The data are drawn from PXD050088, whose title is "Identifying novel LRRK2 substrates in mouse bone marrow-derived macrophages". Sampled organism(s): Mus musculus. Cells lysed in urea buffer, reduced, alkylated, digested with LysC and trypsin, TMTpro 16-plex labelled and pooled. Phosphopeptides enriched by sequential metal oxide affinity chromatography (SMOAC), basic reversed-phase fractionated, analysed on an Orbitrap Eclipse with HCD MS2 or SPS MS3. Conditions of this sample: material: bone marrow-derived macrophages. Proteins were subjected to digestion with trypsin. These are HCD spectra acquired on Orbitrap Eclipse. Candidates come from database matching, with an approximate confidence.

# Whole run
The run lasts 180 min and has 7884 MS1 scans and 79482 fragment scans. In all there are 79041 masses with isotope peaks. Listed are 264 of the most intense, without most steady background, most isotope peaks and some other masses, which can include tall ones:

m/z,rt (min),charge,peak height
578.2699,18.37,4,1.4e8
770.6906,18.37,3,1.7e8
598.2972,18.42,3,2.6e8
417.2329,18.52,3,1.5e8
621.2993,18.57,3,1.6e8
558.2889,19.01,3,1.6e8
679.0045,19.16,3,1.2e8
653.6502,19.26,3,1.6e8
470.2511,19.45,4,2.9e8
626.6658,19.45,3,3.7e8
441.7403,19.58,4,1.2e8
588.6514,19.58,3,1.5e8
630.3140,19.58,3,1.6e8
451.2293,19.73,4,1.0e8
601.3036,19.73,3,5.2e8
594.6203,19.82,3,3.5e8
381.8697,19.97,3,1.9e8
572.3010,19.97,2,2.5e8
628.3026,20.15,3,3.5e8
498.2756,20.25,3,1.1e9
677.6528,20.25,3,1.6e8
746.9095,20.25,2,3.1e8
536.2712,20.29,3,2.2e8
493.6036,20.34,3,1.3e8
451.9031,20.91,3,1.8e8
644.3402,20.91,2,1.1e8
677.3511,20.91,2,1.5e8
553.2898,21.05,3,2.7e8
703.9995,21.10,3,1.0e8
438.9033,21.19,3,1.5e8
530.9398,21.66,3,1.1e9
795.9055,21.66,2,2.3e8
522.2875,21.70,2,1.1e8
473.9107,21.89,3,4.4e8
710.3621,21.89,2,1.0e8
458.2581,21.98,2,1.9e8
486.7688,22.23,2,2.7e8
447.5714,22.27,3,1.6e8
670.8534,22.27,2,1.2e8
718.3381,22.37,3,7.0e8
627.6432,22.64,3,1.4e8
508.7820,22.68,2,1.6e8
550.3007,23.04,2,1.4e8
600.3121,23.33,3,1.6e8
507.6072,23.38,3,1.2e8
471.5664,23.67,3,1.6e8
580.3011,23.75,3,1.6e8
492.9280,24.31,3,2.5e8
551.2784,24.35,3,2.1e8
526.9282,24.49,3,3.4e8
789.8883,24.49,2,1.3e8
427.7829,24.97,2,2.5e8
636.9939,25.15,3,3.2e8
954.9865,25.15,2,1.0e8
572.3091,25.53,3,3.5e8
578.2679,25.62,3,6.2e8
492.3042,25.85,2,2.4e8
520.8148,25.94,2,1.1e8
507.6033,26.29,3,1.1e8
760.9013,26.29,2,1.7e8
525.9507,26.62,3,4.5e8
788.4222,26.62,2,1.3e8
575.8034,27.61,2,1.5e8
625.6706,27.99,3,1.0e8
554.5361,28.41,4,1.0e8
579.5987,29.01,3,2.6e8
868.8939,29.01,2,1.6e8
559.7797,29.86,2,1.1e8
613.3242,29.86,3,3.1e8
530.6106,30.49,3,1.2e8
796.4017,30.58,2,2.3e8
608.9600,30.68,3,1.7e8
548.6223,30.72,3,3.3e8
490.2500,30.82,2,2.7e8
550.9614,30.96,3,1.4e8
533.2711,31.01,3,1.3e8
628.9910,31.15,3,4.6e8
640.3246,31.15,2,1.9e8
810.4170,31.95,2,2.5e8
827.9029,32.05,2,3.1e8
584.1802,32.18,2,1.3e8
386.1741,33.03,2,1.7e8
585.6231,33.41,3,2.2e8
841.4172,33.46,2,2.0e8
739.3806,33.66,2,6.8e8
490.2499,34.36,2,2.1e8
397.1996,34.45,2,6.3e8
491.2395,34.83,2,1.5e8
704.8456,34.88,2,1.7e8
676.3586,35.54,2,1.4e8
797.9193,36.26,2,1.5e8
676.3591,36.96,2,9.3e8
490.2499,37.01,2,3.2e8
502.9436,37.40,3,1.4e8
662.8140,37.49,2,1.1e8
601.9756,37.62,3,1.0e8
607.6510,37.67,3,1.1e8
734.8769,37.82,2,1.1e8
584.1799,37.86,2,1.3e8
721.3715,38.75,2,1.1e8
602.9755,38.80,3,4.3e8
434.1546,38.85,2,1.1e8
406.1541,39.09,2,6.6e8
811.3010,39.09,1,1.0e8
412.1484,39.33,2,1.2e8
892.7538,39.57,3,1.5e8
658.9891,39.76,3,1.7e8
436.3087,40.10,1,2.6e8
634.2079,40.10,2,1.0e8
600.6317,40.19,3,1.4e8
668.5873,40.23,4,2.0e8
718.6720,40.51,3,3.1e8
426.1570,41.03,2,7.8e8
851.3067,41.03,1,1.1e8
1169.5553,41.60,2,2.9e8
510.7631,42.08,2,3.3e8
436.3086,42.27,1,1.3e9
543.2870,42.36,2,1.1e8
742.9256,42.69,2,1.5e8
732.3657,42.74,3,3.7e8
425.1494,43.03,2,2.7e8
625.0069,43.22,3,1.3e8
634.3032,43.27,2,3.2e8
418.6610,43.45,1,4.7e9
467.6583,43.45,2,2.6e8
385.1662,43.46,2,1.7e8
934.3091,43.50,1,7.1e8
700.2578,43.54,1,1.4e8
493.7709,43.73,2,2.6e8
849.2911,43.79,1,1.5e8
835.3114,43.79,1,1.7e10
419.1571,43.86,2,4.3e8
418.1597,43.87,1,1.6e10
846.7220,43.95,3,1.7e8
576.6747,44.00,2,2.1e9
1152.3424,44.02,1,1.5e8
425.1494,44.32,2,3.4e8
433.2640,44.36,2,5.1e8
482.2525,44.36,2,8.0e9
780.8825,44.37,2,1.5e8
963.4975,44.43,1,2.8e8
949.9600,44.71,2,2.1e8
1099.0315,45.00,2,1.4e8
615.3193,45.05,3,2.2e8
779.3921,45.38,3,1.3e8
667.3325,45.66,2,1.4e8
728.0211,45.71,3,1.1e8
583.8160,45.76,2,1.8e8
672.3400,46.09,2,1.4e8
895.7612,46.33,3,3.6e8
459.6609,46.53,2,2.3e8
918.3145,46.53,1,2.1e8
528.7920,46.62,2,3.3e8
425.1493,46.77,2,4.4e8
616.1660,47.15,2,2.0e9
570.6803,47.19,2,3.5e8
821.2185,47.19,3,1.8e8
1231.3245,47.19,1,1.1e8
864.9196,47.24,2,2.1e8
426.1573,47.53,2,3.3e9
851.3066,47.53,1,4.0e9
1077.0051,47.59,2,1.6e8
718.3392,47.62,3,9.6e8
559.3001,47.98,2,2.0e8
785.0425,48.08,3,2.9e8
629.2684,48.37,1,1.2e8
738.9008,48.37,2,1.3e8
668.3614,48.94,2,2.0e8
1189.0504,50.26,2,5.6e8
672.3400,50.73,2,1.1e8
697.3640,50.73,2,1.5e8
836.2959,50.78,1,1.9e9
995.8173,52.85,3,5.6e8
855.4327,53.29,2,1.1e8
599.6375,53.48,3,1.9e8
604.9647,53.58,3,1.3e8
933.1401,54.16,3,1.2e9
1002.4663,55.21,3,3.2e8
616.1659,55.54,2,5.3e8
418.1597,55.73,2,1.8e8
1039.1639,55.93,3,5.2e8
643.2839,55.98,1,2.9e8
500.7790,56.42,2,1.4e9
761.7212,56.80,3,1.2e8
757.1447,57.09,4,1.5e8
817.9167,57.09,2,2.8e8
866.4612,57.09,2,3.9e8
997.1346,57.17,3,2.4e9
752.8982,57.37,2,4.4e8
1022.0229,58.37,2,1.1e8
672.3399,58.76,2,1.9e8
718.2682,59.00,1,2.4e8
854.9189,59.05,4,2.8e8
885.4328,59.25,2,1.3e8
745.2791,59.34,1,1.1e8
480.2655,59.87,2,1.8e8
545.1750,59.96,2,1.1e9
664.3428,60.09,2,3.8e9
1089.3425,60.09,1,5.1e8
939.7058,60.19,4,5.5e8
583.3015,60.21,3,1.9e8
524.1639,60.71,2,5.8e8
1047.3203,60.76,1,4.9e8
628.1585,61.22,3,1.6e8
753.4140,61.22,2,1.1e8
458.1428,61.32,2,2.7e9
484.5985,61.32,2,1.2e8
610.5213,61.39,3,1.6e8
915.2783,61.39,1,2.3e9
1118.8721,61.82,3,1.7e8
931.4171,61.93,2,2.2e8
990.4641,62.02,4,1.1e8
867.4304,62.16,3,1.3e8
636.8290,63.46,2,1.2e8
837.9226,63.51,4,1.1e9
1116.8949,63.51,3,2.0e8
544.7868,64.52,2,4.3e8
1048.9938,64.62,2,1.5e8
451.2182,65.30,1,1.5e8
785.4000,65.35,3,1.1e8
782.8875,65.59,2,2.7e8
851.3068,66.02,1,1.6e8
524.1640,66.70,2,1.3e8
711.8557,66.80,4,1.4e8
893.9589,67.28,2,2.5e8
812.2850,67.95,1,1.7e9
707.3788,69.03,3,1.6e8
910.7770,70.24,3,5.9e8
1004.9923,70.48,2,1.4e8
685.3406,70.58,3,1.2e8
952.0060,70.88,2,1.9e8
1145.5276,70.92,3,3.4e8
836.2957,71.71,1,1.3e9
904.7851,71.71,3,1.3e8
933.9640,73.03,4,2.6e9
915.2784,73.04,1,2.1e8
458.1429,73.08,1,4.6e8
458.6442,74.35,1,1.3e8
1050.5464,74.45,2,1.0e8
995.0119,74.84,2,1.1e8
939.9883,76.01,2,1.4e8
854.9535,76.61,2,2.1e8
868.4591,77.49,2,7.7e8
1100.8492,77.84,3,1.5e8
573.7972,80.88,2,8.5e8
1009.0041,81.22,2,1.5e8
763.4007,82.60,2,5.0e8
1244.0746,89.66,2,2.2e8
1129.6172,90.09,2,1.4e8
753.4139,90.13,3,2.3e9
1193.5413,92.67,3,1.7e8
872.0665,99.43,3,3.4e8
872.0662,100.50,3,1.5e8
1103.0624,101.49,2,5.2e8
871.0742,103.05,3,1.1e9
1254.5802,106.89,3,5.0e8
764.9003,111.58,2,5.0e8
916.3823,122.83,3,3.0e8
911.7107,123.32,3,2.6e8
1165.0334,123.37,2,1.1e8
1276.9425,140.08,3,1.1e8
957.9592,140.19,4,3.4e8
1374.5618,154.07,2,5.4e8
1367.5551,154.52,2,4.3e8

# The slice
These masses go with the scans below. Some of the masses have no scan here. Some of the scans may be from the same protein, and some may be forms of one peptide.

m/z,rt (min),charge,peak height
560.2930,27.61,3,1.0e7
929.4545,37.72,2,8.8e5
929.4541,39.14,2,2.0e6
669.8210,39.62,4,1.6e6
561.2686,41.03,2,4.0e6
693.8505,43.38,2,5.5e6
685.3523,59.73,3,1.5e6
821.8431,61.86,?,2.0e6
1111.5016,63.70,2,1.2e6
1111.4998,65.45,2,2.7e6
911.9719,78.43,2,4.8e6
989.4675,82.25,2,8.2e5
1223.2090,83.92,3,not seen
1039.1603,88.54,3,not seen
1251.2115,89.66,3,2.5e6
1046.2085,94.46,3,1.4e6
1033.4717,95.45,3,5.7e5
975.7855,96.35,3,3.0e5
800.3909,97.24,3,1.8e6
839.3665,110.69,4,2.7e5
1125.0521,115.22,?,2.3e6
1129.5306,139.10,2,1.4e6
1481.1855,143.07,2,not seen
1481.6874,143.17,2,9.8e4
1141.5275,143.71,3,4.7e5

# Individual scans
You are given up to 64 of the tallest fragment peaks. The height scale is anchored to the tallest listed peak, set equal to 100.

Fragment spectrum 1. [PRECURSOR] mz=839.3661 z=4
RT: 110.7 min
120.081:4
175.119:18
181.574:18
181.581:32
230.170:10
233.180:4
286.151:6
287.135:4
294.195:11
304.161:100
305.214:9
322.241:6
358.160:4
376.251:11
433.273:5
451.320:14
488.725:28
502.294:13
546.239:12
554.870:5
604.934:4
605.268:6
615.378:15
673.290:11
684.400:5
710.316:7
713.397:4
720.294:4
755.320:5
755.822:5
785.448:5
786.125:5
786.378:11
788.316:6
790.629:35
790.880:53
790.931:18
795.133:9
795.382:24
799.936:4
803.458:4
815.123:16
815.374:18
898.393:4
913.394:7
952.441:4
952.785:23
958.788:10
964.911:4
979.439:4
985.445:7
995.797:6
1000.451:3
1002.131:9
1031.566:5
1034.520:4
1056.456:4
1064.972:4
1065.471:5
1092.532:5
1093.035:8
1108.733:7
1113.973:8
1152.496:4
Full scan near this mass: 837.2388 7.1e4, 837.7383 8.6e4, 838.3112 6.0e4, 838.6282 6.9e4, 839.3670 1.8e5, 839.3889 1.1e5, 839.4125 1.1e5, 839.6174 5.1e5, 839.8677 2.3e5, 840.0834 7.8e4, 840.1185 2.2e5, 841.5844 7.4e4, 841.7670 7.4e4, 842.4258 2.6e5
Annotation: 304.161 (y2); 488.725 (y8^2); 175.119 (y1); 615.378 (b4-98); 502.294 (b3-98); 546.239 (y9^2); 376.251 (b1); 305.214 (intact tag); 286.151 (y2-18); 433.273 (b2); 1031.566 (b8-98); 964.911 (y16-17^2); 287.135 (y2-17); 120.081 (Imm-F); 803.458 (b6-98)
Shortlist:
- [TMTpro]-AGS[Phospho]ISTLDS[Phospho]LDFARYSDDGNRETDER - 0.35
- [TMTpro]-AGS[Phospho]ISTLDSLDFARYS[Phospho]DDGNRETDER - 0.30
- [TMTpro]-AGS[Phospho]ISTLDSLDFARY[Phospho]SDDGNRETDER - 0.20
Source protein: RAB11-binding protein RELCH (Relch, Q148V7)

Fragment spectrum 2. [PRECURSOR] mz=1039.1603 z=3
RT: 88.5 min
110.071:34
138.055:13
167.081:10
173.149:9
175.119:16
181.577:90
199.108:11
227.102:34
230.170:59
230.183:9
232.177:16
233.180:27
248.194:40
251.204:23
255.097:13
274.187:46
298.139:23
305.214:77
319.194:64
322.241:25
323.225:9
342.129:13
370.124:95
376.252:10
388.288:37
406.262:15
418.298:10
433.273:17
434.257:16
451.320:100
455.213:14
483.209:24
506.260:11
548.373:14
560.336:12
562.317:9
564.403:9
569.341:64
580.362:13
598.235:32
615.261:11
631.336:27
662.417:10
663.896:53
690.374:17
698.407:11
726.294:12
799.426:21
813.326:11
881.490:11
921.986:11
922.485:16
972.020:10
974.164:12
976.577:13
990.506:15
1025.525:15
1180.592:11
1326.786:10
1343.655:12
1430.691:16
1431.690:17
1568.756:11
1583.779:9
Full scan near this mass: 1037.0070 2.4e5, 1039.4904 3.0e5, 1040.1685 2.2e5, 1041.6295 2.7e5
Annotation: 305.214 (intact tag); 274.187 (y2); 110.071 (Imm-H); 631.336 (b3-98); 799.426 (b5-98); 433.273 (b1); 1431.690 (y12+i); 1430.691 (y12); 175.119 (y1); 1025.525 (b7-98); 1343.655 (y11); 1180.592 (y10); 562.317 (b2)
Shortlist:
- [TMTpro]-QES[Phospho]PAPEPSIQHSYTYNVSNLDVR - 0.90
Source protein: Histone-lysine N-methyltransferase 2D (Kmt2d, Q6PDK2)

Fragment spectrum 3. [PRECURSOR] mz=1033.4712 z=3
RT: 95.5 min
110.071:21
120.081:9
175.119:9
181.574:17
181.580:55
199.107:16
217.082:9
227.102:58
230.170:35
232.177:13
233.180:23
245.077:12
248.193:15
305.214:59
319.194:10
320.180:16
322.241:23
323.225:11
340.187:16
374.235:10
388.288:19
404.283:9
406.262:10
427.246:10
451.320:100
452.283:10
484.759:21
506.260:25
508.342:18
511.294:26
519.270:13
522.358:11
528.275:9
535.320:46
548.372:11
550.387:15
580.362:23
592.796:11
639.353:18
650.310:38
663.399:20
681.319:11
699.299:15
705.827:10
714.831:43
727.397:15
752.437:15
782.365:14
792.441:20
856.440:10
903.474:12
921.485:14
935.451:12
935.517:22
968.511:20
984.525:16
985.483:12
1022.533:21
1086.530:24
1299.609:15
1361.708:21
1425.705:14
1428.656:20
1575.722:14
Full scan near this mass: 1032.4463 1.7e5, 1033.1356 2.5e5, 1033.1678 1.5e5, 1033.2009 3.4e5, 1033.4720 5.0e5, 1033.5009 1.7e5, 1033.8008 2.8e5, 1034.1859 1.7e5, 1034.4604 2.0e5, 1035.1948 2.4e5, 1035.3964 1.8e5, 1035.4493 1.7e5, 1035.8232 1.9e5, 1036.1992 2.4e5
Annotation: 451.320 (y1); 305.214 (intact tag); 227.102 (int. PE); 714.831 (b10-98^2); 650.310 (b9-98^2); 511.294 (b2-98); 1086.530 (y6); 580.362 (y2); 1022.533 (y6-64); 484.759 (b6-98^2); 110.071 (Imm-H); 1361.708 (y9-64); 1428.656 (b10-98); 663.399 (y3-64); 968.511 (b6-98); 792.441 (y4-64); 639.353 (b3-98); 340.187 (int. PEI); 320.180 (b3-98^2); 199.107 (int. PE-28); 727.397 (y3); 699.299 (b9^2); 1299.609 (b9-98); 752.437 (b4-98); 1575.722 (b11-98); 1425.705 (y9); 921.485 (y5-64); 985.483 (y5); 245.077 (int. ED); 592.796 (b8-98^2); 427.246 (b5-98^2); 856.440 (y4); 120.081 (Imm-F); 528.275 (b7-98^2); 217.082 (int. TD)
Shortlist:
- [TMTpro]-S[Phospho]HQLTDSEDEFPEITEEM[Oxidation]EK[TMTpro] - 0.99
Source protein: Sentrin-specific protease 1 (Senp1, P59110)

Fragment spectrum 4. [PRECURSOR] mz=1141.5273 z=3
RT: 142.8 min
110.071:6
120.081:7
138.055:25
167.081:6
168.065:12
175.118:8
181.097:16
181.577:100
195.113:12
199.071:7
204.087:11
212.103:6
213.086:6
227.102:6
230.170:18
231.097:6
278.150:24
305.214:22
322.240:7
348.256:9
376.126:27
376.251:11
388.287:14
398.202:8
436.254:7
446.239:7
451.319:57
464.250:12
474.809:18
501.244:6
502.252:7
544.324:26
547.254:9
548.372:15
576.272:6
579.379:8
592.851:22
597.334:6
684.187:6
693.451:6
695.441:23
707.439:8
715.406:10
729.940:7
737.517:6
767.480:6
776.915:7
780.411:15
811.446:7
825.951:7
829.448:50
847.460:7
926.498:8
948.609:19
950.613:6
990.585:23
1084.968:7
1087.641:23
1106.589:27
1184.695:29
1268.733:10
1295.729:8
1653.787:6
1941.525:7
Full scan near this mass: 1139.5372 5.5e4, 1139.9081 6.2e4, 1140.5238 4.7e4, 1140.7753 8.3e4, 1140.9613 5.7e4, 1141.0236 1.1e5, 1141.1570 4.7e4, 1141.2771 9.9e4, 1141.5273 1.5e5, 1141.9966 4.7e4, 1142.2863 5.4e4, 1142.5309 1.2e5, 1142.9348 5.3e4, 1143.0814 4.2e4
Annotation: 451.319 (y1); 829.448 (b5-98); 1184.695 (y8); 376.126 (int. PPT[Phospho]); 544.324 (y7^2); 990.585 (y6); 1087.641 (y7); 592.851 (y8^2); 305.214 (intact tag); 780.411 (y11^2); 715.406 (b4-98); 579.379 (y2); 926.498 (b6-98); 707.439 (y3)
Shortlist:
- [TMTpro]-NNLS[Phospho]NPPT[Phospho]PPS[Phospho]SLPPT[Phospho]PPPSVQQK[TMTpro] - 0.30
- [TMTpro]-NNLS[Phospho]NPPT[Phospho]PPSS[Phospho]LPPT[Phospho]PPPSVQQK[TMTpro] - 0.25
- [TMTpro]-NNLSNPPT[Phospho]PPS[Phospho]S[Phospho]LPPT[Phospho]PPPSVQQK[TMTpro] - 0.25
- [TMTpro]-NNLS[Phospho]NPPTPPS[Phospho]S[Phospho]LPPT[Phospho]PPPSVQQK[TMTpro] - 0.05
Source protein: Histone-lysine N-methyltransferase 2D (Kmt2d, Q6PDK2)

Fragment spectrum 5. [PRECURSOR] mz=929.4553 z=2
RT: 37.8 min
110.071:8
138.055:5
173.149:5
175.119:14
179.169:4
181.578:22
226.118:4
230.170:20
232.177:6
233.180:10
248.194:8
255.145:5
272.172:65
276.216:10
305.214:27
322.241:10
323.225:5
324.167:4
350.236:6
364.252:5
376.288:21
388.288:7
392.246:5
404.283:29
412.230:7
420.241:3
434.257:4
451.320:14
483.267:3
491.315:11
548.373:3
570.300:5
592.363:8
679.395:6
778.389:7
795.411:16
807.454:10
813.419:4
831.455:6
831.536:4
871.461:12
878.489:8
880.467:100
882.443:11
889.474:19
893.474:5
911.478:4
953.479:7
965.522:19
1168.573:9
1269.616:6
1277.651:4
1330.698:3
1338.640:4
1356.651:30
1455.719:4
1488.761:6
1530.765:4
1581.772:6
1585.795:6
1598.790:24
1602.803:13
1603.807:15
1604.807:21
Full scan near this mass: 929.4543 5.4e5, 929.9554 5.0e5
Annotation: 880.467 (parent-98^2); 272.172 (y2); 1356.651 (y14-98); 404.283 (b1); 305.214 (intact tag); 376.288 (a1); 965.522 (b7); 795.411 (y8-98); 175.119 (y1); 491.315 (b2); 882.443 (y9-98); 807.454 (b5); 1168.573 (y12-98); 878.489 (b6); 592.363 (b3); 412.230 (y4-98); 953.479 (y10-98); 1488.761 (b13-98); 679.395 (b4); 1269.616 (y13-98); 255.145 (y2-17); 570.300 (y6-98); 226.118 (int. PQ); 483.267 (y5-98); 1330.698 (b11-18)
Shortlist:
- [TMTpro]-VSTSQASPQSAAS[Phospho]PR - 0.99
Source protein: RB1-inducible coiled-coil protein 1 (Rb1cc1, Q9ESK9)

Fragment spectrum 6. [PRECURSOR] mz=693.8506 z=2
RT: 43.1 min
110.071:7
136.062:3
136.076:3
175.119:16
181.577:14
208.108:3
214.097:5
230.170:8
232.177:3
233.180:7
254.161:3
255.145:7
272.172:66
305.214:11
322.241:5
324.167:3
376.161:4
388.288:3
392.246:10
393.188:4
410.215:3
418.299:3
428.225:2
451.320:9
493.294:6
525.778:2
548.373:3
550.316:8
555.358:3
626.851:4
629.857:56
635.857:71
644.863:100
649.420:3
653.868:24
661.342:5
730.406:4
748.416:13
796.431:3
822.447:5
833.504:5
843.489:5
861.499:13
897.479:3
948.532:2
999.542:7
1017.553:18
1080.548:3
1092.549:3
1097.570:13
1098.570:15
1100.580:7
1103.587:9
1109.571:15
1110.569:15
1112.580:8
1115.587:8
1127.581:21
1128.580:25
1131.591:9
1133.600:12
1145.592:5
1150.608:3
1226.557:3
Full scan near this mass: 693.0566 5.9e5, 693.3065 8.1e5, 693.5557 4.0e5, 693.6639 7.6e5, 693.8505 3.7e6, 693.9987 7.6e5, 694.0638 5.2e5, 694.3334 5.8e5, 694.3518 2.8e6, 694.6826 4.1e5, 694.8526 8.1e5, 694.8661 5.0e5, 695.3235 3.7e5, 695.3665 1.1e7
Annotation: 644.863 (parent-98^2); 272.172 (y2); 1017.553 (b8-98); 175.119 (y1); 861.499 (b6); 748.416 (b5); 305.214 (intact tag); 392.246 (b1); 550.316 (b3); 255.145 (y2-17); 493.294 (b2); 843.489 (b6-18); 833.504 (a6); 730.406 (b5-18); 897.479 (y9-98); 796.431 (y8-98); 254.161 (y2-18); 948.532 (b7); 428.225 (y4-98)
Shortlist:
- [TMTpro]-STGPTLSS[Phospho]PR - 0.99
Source protein: E3 ubiquitin-protein ligase UHRF1 (Uhrf1, Q8VDF2)

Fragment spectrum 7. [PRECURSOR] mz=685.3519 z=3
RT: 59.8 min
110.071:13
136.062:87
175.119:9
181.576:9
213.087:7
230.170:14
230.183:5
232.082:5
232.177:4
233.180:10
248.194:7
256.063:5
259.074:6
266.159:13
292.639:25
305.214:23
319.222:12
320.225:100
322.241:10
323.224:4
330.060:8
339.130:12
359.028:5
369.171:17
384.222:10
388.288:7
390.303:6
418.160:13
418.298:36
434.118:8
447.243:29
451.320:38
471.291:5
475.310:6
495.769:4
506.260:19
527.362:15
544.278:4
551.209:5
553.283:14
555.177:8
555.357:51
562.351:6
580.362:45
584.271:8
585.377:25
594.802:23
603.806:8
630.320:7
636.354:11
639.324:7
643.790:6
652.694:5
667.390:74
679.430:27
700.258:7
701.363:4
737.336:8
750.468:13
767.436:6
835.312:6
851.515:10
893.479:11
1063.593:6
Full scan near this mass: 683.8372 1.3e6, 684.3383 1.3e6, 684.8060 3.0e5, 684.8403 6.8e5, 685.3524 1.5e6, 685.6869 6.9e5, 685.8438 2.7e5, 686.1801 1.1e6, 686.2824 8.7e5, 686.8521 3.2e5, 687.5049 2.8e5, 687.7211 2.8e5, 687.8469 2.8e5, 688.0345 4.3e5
Annotation: 555.357 (b2); 580.362 (y2); 451.320 (y1); 418.298 (b1); 447.243 (b6-98^2); 679.430 (y3); 305.214 (intact tag); 527.362 (a2); 553.283 (b8-98^2); 110.071 (Imm-H); 750.468 (y4); 893.479 (b6-98); 384.222 (b4^2); 851.515 (y5); 603.806 (b9-98^2); 639.324 (b10-98^2); 1063.593 (y7); 643.790 (b9-18^2); 767.436 (b4); 390.303 (a1); 562.351 (y2-18); 652.694 (parent-98^3); 495.769 (b7-98^2); 701.363 (y11-98^2)
Shortlist:
- [TMTpro]-LHPDGS[Phospho]PDTAVEK[TMTpro] - 0.99
Source protein: Treslin (Ticrr, Q8BQ33)

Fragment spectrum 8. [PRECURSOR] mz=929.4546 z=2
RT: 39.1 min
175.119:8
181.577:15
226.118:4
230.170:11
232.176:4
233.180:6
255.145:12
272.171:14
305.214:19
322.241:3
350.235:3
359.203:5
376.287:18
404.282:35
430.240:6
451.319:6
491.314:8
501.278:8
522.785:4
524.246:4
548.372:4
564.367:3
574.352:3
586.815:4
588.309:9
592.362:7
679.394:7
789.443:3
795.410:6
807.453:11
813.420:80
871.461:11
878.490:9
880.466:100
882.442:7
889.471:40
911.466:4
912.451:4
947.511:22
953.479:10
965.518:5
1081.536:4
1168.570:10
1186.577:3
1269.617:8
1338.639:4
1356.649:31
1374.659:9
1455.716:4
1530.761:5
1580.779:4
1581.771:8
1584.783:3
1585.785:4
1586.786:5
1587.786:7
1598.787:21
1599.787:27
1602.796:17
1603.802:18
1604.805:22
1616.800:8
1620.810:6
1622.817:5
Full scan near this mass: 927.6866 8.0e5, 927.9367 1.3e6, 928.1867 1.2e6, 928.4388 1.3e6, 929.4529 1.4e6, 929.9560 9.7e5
Same precursor as scan 5. A modification may sit on another residue here, which would move the fragments between the two sites. Shared peaks include scan 5's b1, b2, b3, b4, b5, b6, y1 and y2.
Annotation: 880.466 (parent-98^2); 813.420 (y8); 404.282 (b1); 1356.649 (y14-98); 947.511 (b7-98); 305.214 (intact tag); 376.287 (a1); 272.171 (y2); 255.145 (y2-17); 807.453 (b5); 1168.570 (y12-98); 953.479 (y10-98); 878.490 (b6); 588.309 (y6); 1269.617 (y13-98); 501.278 (y5); 491.314 (b2); 175.119 (y1); 592.362 (b3); 679.394 (b4); 882.442 (y9-98); 430.240 (y4); 795.410 (y8-18); 359.203 (y3); 226.118 (int. PQ); 1081.536 (y11-98); 564.367 (a3); 789.443 (b5-18); 574.352 (b3-18)
Shortlist:
- [TMTpro]-VSTSQAS[Phospho]PQSAASPR - 0.99
Source protein: RB1-inducible coiled-coil protein 1 (Rb1cc1, Q9ESK9)

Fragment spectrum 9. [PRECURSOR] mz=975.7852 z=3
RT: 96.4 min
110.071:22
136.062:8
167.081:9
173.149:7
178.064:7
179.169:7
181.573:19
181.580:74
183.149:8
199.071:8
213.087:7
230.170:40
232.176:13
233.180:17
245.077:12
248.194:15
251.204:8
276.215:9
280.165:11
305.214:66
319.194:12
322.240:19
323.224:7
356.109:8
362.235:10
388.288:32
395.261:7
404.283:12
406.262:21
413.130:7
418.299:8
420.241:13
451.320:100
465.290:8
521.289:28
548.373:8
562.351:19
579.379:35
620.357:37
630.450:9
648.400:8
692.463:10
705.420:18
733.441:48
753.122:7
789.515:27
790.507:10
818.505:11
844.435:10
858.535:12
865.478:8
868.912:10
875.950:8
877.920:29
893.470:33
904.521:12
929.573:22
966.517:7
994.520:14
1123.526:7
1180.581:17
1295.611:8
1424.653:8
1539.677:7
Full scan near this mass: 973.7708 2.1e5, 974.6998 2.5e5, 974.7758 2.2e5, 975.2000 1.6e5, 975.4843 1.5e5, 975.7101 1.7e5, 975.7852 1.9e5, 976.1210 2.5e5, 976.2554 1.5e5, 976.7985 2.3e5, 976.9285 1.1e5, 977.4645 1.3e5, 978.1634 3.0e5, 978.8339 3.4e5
Annotation: 451.320 (y1); 305.214 (intact tag); 733.441 (b4); 620.357 (b3); 579.379 (y2); 893.470 (b5); 521.289 (b2); 789.515 (y4); 929.573 (y6-98); 406.262 (b1); 562.351 (y2-17); 1180.581 (b8); 994.520 (b6); 858.535 (y5-98); 245.077 (int. ED); 692.463 (y3); 1295.611 (b9); 465.290 (y6-98^2); 865.478 (a5); 1424.653 (b10); 395.261 (y4^2); 1539.677 (b11)
Shortlist:
- [TMTpro]-TDVLC[Carbamidomethyl]TGEDEDC[Carbamidomethyl]QAAS[Phospho]PLQK[TMTpro] - 0.99
Source protein: BCL-6 corepressor (Bcor, Q8CGN4)

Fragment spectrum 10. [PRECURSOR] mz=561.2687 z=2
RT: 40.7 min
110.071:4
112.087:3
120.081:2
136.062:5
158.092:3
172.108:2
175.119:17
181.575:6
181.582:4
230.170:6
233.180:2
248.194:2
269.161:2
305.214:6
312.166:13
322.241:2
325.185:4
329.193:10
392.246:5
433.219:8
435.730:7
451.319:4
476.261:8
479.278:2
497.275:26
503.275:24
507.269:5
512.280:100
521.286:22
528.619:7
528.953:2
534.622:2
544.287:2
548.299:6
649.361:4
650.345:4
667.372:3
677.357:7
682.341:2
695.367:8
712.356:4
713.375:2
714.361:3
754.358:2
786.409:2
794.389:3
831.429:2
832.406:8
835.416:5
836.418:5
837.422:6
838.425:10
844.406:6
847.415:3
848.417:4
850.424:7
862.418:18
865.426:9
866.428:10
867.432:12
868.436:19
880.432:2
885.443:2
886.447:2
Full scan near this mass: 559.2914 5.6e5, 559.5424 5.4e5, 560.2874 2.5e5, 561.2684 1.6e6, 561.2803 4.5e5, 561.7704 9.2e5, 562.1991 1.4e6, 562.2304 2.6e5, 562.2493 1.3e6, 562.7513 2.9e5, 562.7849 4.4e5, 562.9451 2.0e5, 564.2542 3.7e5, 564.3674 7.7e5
Annotation: 512.280 (parent-98^2); 175.119 (y1); 312.166 (y3-17); 329.193 (y3); 695.367 (b4-98); 476.261 (y4); 548.299 (b3-98); 305.214 (intact tag); 392.246 (b1); 158.092 (y1-17); 112.087 (Imm-R-17); 120.081 (Imm-F); 479.278 (b2)
Shortlist:
- [TMTpro]-SSS[Phospho]FPGR - 0.95
Source protein: Histone-lysine N-methyltransferase 2D (Kmt2d, Q6PDK2)

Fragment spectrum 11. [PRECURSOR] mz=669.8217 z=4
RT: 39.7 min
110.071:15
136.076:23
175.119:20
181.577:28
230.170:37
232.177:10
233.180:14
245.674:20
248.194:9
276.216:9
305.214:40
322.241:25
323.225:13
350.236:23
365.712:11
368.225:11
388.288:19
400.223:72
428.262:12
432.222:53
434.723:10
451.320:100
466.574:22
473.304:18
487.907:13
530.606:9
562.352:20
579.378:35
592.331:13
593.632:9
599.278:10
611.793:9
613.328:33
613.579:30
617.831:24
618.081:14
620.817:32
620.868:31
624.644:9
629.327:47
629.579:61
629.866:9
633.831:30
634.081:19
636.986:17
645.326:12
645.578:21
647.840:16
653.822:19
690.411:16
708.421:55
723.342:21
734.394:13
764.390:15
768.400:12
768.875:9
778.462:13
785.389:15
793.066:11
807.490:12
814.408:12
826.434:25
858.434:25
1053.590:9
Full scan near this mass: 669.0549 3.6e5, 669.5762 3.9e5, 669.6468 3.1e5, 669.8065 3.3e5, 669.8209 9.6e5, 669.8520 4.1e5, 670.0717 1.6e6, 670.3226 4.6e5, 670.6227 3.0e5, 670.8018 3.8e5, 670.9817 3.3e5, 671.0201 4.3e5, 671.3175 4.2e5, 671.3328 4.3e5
Annotation: 451.320 (y1); 708.421 (y3); 432.222 (b5-98^2); 305.214 (intact tag); 579.378 (y2); 826.434 (y11-64^2); 858.434 (y11^2); 136.076 (Imm-Y); 645.578 (parent-98^4+i); 562.352 (y2-17); 653.822 (parent-64^4); 690.411 (y3-18); 807.490 (y4); 645.326 (parent-98^4); 599.278 (int. PERTD); 1053.590 (y6-64)
Shortlist:
- [TMTpro]-GRM[Oxidation]ES[Phospho]PERTDM[Oxidation]YVEQK[TMTpro] - 0.90
Source protein: MKIAA1993 protein (Zbtb34, Q69Z45)

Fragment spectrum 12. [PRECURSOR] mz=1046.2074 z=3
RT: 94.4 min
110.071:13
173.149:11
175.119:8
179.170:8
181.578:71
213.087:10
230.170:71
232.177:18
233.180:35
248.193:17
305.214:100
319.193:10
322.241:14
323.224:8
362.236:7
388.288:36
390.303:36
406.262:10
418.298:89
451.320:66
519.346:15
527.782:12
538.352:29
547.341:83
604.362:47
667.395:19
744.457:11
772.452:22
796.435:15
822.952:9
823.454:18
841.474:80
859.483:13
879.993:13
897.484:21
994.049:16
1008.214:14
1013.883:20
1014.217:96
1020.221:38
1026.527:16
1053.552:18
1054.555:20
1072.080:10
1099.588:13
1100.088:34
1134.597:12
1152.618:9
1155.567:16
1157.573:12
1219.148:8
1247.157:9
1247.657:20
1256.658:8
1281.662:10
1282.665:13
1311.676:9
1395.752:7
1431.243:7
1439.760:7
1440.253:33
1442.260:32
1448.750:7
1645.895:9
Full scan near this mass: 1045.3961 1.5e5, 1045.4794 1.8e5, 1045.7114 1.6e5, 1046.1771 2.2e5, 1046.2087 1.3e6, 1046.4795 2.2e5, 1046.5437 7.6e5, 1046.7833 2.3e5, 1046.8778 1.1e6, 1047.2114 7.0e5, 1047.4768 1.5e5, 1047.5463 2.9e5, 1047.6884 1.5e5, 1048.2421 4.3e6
Annotation: 305.214 (intact tag); 418.298 (b1); 547.341 (b2); 841.474 (b6-98); 451.320 (y1); 604.362 (b3); 390.303 (a1); 538.352 (y2); 772.452 (b5); 897.484 (y5); 1054.555 (b8-98+i); 667.395 (y3); 1053.552 (b8-98); 823.454 (y9^2+i); 1026.527 (y6); 1155.567 (y7); 796.435 (y4); 519.346 (a2); 1282.665 (b10-98+i); 1099.588 (y14^2); 744.457 (a5); 1281.662 (b10-98); 822.952 (y9^2); 1152.618 (b9-98)
Shortlist:
- [TMTpro]-LEGPAS[Phospho]PDVELGK[TMTpro]EETEESK[TMTpro] - 0.99
Source protein: Histone-lysine N-methyltransferase 2D (Kmt2d, Q6PDK2)

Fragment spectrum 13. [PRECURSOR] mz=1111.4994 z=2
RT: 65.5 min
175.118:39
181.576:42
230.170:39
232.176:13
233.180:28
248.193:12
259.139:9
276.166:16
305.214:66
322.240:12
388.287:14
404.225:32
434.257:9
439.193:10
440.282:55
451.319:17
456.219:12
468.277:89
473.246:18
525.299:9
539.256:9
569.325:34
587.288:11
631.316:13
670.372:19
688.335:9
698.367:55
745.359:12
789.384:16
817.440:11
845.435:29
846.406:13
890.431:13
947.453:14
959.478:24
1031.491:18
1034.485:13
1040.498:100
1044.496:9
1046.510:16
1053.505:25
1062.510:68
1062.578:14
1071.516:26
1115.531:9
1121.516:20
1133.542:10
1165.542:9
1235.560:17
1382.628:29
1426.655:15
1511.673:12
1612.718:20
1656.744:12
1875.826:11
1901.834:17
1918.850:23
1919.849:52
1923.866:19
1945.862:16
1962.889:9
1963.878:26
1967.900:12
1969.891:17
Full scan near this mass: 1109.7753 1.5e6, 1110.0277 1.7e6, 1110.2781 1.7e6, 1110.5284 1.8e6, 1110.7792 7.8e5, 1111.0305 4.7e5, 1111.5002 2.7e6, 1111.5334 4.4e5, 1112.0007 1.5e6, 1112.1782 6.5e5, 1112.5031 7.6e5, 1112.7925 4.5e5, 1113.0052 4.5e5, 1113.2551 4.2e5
Annotation: 468.277 (b1); 1062.510 (parent-98^2); 305.214 (intact tag); 698.367 (b3); 440.282 (a1); 175.118 (y1); 569.325 (b2); 404.225 (y3); 845.435 (b4); 959.478 (b5); 670.372 (a3); 473.246 (y4-98); 789.384 (y8-98); 1046.510 (b6); 276.166 (y2); 1426.655 (y14-98); 631.316 (y6-98); 890.431 (y9-98); 1656.744 (y16-98); 817.440 (a4); 1133.542 (b7); 1115.531 (b7-18); 259.139 (y2-17); 1165.542 (y12-98)
Shortlist:
- [TMTpro]-YTEFNSSTTGTGTS[Phospho]QTR - 0.98
Source protein: Adhesion G protein-coupled receptor E5 (Adgre5, Q9Z0M6)

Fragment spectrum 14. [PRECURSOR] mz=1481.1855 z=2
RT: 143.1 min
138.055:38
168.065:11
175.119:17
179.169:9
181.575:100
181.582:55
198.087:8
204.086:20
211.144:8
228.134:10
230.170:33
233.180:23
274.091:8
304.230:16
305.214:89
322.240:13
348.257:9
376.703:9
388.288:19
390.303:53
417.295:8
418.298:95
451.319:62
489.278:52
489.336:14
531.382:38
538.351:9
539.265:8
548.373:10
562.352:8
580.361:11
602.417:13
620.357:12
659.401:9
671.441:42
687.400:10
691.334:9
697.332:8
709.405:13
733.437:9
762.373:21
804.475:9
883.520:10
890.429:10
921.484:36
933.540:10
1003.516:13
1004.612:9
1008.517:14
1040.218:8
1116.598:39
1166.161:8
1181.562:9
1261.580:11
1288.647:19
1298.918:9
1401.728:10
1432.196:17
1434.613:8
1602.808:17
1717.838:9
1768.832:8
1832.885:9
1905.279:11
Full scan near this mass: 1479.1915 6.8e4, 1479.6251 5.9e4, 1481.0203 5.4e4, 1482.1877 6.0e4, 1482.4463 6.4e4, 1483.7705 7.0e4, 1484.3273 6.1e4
Annotation: 418.298 (b1); 305.214 (intact tag); 390.303 (a1); 489.278 (y4); 1116.598 (y10); 762.373 (y7); 1288.647 (y12); 1602.808 (y15); 175.119 (y1); 1432.196 (parent-98^2); 489.336 (b2); 1003.516 (y9); 1261.580 (b9-98); 1401.728 (y13); 687.400 (b4-98); 890.429 (y8); 691.334 (y6); 1717.838 (y16)
Shortlist:
- [TMTpro]-LAS[Phospho]ETEDNDNSLGDILQASDNLSR - 0.70
- [TMTpro]-LASET[Phospho]EDNDNSLGDILQASDNLSR - 0.30
Source protein: ADP-ribosylation factor-binding protein GGA3 (Gga3, Q8BMI3)

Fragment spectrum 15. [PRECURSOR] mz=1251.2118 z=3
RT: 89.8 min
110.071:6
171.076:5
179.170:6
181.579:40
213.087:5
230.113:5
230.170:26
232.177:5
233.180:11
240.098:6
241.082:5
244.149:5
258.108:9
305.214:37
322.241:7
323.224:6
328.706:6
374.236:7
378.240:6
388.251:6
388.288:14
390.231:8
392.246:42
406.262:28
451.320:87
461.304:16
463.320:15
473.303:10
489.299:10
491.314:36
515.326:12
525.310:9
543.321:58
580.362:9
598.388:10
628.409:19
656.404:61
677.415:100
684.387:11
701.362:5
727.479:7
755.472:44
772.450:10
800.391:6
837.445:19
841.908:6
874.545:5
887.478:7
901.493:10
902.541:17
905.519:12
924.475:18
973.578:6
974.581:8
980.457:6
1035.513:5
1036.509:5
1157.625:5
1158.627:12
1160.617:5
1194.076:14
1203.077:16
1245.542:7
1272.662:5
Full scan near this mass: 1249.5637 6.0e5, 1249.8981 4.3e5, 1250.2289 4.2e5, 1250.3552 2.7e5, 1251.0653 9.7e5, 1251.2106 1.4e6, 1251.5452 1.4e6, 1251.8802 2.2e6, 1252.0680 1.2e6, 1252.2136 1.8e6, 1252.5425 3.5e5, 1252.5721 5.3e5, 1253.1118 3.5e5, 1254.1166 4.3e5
Annotation: 677.415 (y3); 451.320 (y1); 656.404 (b3); 543.321 (b2); 755.472 (b4); 305.214 (intact tag); 406.262 (b1); 628.409 (a3); 837.445 (y4); 924.475 (y5); 902.541 (b5); 515.326 (a2); 525.310 (b2-18); 580.362 (y2); 258.108 (int. QE); 727.479 (a4); 1245.542 (parent-17^3); 378.240 (b4^2); 240.098 (int. QE-18); 973.578 (b6); 110.071 (Imm-H); 328.706 (b3^2); 230.113 (int. TQ); 874.545 (a5); 1036.509 (y6-17+i); 1035.513 (y6-17); 1157.625 (b8-18); 1272.662 (b9-17)
Shortlist:
- [TMTpro]-THIVFASDNES[Phospho]ETEETS[Phospho]TQEQSC[Carbamidomethyl]PEK[TMTpro] - 0.15
- [TMTpro]-THIVFAS[Phospho]DNES[Phospho]ETEETSTQEQSC[Carbamidomethyl]PEK[TMTpro] - 0.10
- [TMTpro]-THIVFAS[Phospho]DNESETEETS[Phospho]TQEQSC[Carbamidomethyl]PEK[TMTpro] - 0.05
- [TMTpro]-THIVFASDNES[Phospho]ETEET[Phospho]STQEQSC[Carbamidomethyl]PEK[TMTpro] - 0.05
Source protein: Nucleolar protein 8 (Nol8, Q3UHX0), if the peptide is right

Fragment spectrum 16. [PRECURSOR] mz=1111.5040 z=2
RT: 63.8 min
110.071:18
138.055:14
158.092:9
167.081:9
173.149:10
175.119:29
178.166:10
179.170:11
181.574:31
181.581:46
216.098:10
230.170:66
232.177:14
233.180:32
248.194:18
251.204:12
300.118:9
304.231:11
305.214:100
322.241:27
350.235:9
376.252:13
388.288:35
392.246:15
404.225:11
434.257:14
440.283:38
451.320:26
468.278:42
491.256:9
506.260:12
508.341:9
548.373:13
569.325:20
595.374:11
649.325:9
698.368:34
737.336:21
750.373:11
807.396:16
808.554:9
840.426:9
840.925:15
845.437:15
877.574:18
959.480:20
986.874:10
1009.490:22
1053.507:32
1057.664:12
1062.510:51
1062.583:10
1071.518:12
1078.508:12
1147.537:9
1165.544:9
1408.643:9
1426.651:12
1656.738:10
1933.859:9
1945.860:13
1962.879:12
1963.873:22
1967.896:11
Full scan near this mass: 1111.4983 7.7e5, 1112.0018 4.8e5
The same precursor as scan 13, but 2 min earlier. A modification may sit on another residue here, which would move the fragments between the two sites. Recurring here: that scan's b1, b2, b3, b4, b5, y1 and y3.
Annotation: 305.214 (intact tag); 1062.510 (parent-98^2); 468.278 (b1); 440.283 (a1); 698.368 (b3); 175.119 (y1); 1009.490 (y10); 959.480 (b5); 569.325 (b2); 807.396 (y8); 845.437 (b4); 1078.508 (y11-98); 1426.651 (y14-98); 404.225 (y3); 750.373 (y7); 216.098 (int. GTG); 1656.738 (y16-98); 1165.544 (y12-98); 158.092 (y1-17); 491.256 (y4); 649.325 (y6)
Shortlist:
- [TMTpro]-YTEFNSS[Phospho]TTGTGTSQTR - 0.80
- [TMTpro]-YTEFNS[Phospho]STTGTGTSQTR - 0.15
Source protein: Adhesion G protein-coupled receptor E5 (Adgre5, Q9Z0M6)

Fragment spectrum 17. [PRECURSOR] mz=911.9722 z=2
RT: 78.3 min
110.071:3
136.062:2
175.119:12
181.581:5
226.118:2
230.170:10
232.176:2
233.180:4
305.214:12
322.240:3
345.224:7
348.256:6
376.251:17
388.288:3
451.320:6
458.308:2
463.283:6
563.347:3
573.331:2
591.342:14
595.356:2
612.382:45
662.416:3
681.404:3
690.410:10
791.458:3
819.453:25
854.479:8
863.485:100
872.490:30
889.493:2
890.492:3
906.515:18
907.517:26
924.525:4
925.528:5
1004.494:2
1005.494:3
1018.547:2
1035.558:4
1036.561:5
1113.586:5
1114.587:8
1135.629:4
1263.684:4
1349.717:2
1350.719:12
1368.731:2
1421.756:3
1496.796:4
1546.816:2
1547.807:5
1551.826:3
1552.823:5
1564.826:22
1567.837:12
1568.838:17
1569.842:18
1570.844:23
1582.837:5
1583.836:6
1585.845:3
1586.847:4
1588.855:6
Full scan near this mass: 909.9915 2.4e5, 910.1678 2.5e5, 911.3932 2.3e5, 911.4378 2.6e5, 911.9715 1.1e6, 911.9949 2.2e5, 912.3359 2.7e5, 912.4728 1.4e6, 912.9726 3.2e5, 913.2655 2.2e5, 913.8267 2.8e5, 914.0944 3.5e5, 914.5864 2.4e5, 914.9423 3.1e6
Annotation: 612.382 (y6); 819.453 (b5); 906.515 (y9-98); 376.251 (b1); 591.342 (b3); 175.119 (y1); 305.214 (intact tag); 690.410 (b4); 345.224 (y3); 348.256 (a1); 463.283 (b2); 1113.586 (b8-98); 1036.561 (y10-98+i); 1035.558 (y10-98); 563.347 (a3); 791.458 (a5); 662.416 (a4); 681.404 (y7-98); 595.356 (y6-17); 458.308 (y4); 1349.717 (y13-98); 1004.494 (y9); 573.331 (b3-18)
Shortlist:
- [TMTpro]-ASQVEPQS[Phospho]PGLGLR - 0.99
Source protein: Histone-lysine N-methyltransferase 2D (Kmt2d, Q6PDK2)

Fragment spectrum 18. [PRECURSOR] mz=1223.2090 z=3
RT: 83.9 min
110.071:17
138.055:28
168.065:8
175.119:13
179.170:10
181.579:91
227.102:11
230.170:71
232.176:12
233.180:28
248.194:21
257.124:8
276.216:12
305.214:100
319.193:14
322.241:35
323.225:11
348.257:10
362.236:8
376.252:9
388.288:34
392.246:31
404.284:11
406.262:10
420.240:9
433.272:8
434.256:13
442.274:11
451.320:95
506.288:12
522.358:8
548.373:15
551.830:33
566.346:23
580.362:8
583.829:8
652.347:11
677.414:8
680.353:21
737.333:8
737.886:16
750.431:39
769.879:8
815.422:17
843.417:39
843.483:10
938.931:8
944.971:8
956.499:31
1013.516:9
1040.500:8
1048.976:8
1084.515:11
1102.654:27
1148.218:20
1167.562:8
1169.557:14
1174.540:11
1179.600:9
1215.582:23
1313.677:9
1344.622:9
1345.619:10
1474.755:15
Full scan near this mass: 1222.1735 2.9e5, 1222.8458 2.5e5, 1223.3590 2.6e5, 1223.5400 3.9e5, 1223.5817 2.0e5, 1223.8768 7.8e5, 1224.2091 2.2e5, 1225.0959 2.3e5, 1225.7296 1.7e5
Annotation: 305.214 (intact tag); 451.320 (y1); 843.417 (b5); 750.431 (y4); 551.830 (y7-64^2); 392.246 (b1); 956.499 (b6); 1102.654 (y7-64); 1215.582 (b9); 566.346 (y2); 680.353 (b4); 815.422 (a5); 737.886 (y10-64^2); 1474.755 (y10-64); 506.288 (b2); 1345.619 (b10+i); 1013.516 (b7); 1344.622 (b10); 583.829 (y7^2); 769.879 (y10^2)
Shortlist:
- [TMTpro]-SNSSYLGSDEM[Oxidation]GS[Phospho]GDELPC[Carbamidomethyl]DM[Oxidation]RIPSDK[TMTpro] - 0.98
Source protein: Phosphatidylinositol 3,4,5-trisphosphate-dependent Rac exchanger 1 protein (Prex1, Q69ZK0)

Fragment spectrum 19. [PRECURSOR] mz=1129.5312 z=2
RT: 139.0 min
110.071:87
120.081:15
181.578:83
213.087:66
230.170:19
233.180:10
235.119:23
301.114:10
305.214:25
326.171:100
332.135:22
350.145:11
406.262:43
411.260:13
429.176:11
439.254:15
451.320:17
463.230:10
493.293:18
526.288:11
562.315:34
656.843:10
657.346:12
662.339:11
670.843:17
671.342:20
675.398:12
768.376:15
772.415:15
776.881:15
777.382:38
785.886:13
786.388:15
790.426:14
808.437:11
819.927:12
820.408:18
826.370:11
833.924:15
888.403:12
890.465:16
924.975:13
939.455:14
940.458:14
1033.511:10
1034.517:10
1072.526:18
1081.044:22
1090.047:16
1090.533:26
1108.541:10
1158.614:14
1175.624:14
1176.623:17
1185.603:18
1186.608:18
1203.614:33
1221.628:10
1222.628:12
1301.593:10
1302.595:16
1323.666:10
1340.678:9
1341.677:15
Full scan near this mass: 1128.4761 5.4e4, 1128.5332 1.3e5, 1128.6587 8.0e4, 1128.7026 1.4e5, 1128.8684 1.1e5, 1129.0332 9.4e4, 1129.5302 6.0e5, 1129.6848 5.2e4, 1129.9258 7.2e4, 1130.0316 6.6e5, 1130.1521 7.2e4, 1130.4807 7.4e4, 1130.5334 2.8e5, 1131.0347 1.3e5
Annotation: 326.171 (int. PDL); 110.071 (Imm-H); 406.262 (b1); 562.315 (b3-98); 1203.614 (b9-98); 1090.533 (b8-98); 305.214 (intact tag); 671.342 (b10-98^2+i); 493.293 (b2); 820.408 (y7); 670.843 (b10-98^2); 1302.595 (b9+i); 776.881 (b12-98^2); 439.254 (int. PDLL); 120.081 (Imm-F); 1341.677 (b10-98+i); 940.458 (y8-18+i); 790.426 (b5-98); 939.455 (y8-18); 675.398 (b4-98); 888.403 (b5); 526.288 (int. PDLLS); 350.145 (int. HPD); 1034.517 (b7-98+i); 1033.511 (b7-98); 1301.593 (b9); 301.114 (int. NEG); 463.230 (int. LHPD); 1340.678 (b10-98)
Shortlist:
- [TMTpro]-TSS[Phospho]LDNEGLHPDLLSFE - 0.98
Source protein: Predicted gene 7694 (Gm7694, J3QNH8)

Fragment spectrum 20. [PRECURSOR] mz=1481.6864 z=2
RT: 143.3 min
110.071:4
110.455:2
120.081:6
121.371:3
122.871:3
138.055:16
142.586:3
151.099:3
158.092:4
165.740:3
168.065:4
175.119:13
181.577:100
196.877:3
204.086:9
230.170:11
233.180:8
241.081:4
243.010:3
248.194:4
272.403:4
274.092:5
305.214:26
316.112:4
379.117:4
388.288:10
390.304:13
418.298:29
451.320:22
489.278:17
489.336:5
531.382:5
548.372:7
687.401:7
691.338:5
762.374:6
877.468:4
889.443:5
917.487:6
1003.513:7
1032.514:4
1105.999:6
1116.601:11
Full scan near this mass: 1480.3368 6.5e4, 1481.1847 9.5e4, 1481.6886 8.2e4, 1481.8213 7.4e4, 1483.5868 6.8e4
Annotation: 418.298 (b1); 305.214 (intact tag); 489.278 (y4); 390.304 (a1); 175.119 (y1); 1116.601 (y10); 1003.513 (y9); 687.401 (b4-98); 917.487 (b6-98); 762.374 (y7); 489.336 (b2); 691.338 (y6); 1032.514 (b7-98); 158.092 (y1-17)
Shortlist:
- [TMTpro]-LAS[Phospho]ETEDNDNSLGDILQASDNLSR at M+1 - 0.75
- [TMTpro]-LASET[Phospho]EDNDNSLGDILQASDNLSR at M+1 - 0.15
Source protein: ADP-ribosylation factor-binding protein GGA3 (Gga3, Q8BMI3)

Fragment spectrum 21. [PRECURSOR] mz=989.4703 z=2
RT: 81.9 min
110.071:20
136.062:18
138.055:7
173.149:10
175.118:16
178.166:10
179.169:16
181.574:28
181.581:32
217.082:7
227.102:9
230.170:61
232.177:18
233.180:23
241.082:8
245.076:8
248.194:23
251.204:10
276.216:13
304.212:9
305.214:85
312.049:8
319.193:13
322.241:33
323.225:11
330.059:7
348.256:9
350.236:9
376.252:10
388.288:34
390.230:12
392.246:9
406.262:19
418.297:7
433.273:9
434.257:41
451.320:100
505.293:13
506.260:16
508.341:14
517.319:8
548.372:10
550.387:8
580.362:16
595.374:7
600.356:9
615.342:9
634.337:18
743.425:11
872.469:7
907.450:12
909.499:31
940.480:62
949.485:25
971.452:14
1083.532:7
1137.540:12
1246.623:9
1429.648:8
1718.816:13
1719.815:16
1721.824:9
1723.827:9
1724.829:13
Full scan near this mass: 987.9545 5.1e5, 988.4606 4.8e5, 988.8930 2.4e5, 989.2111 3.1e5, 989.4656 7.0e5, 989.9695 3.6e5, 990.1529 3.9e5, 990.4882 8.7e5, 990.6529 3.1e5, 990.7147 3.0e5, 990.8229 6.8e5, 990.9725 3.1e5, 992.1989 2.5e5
Annotation: 451.320 (y1); 305.214 (intact tag); 940.480 (parent-98^2); 434.257 (b1); 406.262 (a1); 634.337 (b3); 580.362 (y2); 505.293 (b2); 907.450 (b6-98); 1137.540 (b8-98); 743.425 (y3); 1246.623 (y8-98); 1429.648 (b10-98); 872.469 (y4)
Shortlist:
- [TMTpro]-EAEGS[Phospho]FTEYEK[TMTpro] - 0.80
- [TMTpro]-EAEGSFT[Phospho]EYEK[TMTpro] - 0.15
Source protein: Nuclear autoantigenic sperm protein (Nasp, Q99MD9)

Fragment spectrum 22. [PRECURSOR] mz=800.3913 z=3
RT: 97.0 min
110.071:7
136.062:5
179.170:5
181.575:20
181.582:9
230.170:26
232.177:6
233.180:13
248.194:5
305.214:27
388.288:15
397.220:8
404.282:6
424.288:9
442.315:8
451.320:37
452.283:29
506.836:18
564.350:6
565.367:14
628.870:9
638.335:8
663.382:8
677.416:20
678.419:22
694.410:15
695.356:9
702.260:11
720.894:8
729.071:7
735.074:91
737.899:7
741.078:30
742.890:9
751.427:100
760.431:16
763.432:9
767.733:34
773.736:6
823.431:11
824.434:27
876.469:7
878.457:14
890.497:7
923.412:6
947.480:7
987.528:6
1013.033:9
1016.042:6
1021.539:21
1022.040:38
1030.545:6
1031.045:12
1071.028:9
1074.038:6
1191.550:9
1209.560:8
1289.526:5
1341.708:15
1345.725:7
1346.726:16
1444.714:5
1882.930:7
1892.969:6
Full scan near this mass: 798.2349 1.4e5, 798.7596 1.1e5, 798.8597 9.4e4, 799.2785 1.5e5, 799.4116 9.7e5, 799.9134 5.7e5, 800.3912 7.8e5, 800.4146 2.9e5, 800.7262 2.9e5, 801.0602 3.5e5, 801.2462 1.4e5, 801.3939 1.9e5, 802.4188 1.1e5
Annotation: 451.320 (y1); 767.733 (parent-98^3); 452.283 (b1); 305.214 (intact tag); 506.836 (y3^2); 694.410 (b3); 565.367 (b2); 878.457 (b5-98); 763.432 (b4-98); 424.288 (a1); 628.870 (y5^2); 663.382 (y6-98^2); 720.894 (y7-98^2); 442.315 (y2^2); 564.350 (y4^2); 1289.526 (b8-98)
Shortlist:
- [TMTpro]-FLES[Phospho]DS[Phospho]EDEK[TMTpro]K[TMTpro] - 0.99
Source protein: Nucleolar protein 8 (Nol8, Q3UHX0)

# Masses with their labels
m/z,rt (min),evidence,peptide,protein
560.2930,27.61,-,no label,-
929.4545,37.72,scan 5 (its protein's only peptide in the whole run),[TMTpro]-VSTSQASPQSAAS[Phospho]PR,Rb1cc1 (rests on one peptide)
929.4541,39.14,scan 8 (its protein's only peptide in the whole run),[TMTpro]-VSTSQAS[Phospho]PQSAASPR,Rb1cc1 (rests on one peptide)
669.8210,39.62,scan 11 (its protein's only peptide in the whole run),[TMTpro]-GRM[Oxidation]ES[Phospho]PERTDM[Oxidation]YVEQK[TMTpro],Zbtb34 (rests on one peptide)
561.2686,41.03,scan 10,[TMTpro]-SSS[Phospho]FPGR,Kmt2d
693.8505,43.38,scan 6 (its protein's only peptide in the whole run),[TMTpro]-STGPTLSS[Phospho]PR,Uhrf1 (rests on one peptide)
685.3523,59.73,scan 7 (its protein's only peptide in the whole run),[TMTpro]-LHPDGS[Phospho]PDTAVEK[TMTpro],Ticrr (rests on one peptide)
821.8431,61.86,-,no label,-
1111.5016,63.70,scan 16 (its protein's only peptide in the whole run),[TMTpro]-YTEFNSS[Phospho]TTGTGTSQTR (site uncertain),Adgre5 (rests on one peptide)
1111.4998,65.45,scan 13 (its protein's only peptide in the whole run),[TMTpro]-YTEFNSSTTGTGTS[Phospho]QTR,Adgre5 (rests on one peptide)
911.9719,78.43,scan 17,[TMTpro]-ASQVEPQS[Phospho]PGLGLR,Kmt2d
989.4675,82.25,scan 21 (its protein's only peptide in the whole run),[TMTpro]-EAEGS[Phospho]FTEYEK[TMTpro] (site uncertain),Nasp (rests on one peptide)
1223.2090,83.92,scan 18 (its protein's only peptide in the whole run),[TMTpro]-SNSSYLGSDEM[Oxidation]GS[Phospho]GDELPC[Carbamidomethyl]DM[Oxidation]RIPSDK[TMTpro],Prex1 (rests on one peptide)
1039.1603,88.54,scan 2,[TMTpro]-QES[Phospho]PAPEPSIQHSYTYNVSNLDVR,Kmt2d
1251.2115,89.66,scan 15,[TMTpro]-THIVFASDNES[Phospho]ETEETS[Phospho]TQEQSC[Carbamidomethyl]PEK[TMTpro] (only a guess),"Nol8, if the peptide is right"
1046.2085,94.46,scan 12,[TMTpro]-LEGPAS[Phospho]PDVELGK[TMTpro]EETEESK[TMTpro],Kmt2d
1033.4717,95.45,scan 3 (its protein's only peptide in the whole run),[TMTpro]-S[Phospho]HQLTDSEDEFPEITEEM[Oxidation]EK[TMTpro],Senp1 (rests on one peptide)
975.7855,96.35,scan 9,[TMTpro]-TDVLC[Carbamidomethyl]TGEDEDC[Carbamidomethyl]QAAS[Phospho]PLQK[TMTpro],Bcor
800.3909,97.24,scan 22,[TMTpro]-FLES[Phospho]DS[Phospho]EDEK[TMTpro]K[TMTpro],Nol8
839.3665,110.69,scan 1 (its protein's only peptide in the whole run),[TMTpro]-AGS[Phospho]ISTLDS[Phospho]LDFARYSDDGNRETDER (site uncertain),Relch (rests on one peptide)
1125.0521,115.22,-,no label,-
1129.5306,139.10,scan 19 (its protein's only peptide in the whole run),[TMTpro]-TSS[Phospho]LDNEGLHPDLLSFE,Predicted gene 7694 (J3QNH8) (rests on one peptide)
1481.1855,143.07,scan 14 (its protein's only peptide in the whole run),[TMTpro]-LAS[Phospho]ETEDNDNSLGDILQASDNLSR (site uncertain),Gga3 (rests on one peptide)
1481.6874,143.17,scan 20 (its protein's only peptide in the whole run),[TMTpro]-LAS[Phospho]ETEDNDNSLGDILQASDNLSR at M+1 (site uncertain),Gga3 (rests on one peptide)
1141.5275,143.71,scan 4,[TMTpro]-NNLS[Phospho]NPPT[Phospho]PPS[Phospho]SLPPT[Phospho]PPPSVQQK[TMTpro] (site uncertain),Kmt2d

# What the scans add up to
- Scans 2, 4, 10, 12 and 17: 5 peptides of Histone-lysine N-methyltransferase 2D (Kmt2d, Q6PDK2). These scans cover residues 1261-1267, 1622-1641, 2292-2305, 4665-4688 and 4932-4955 of its 5588 residues.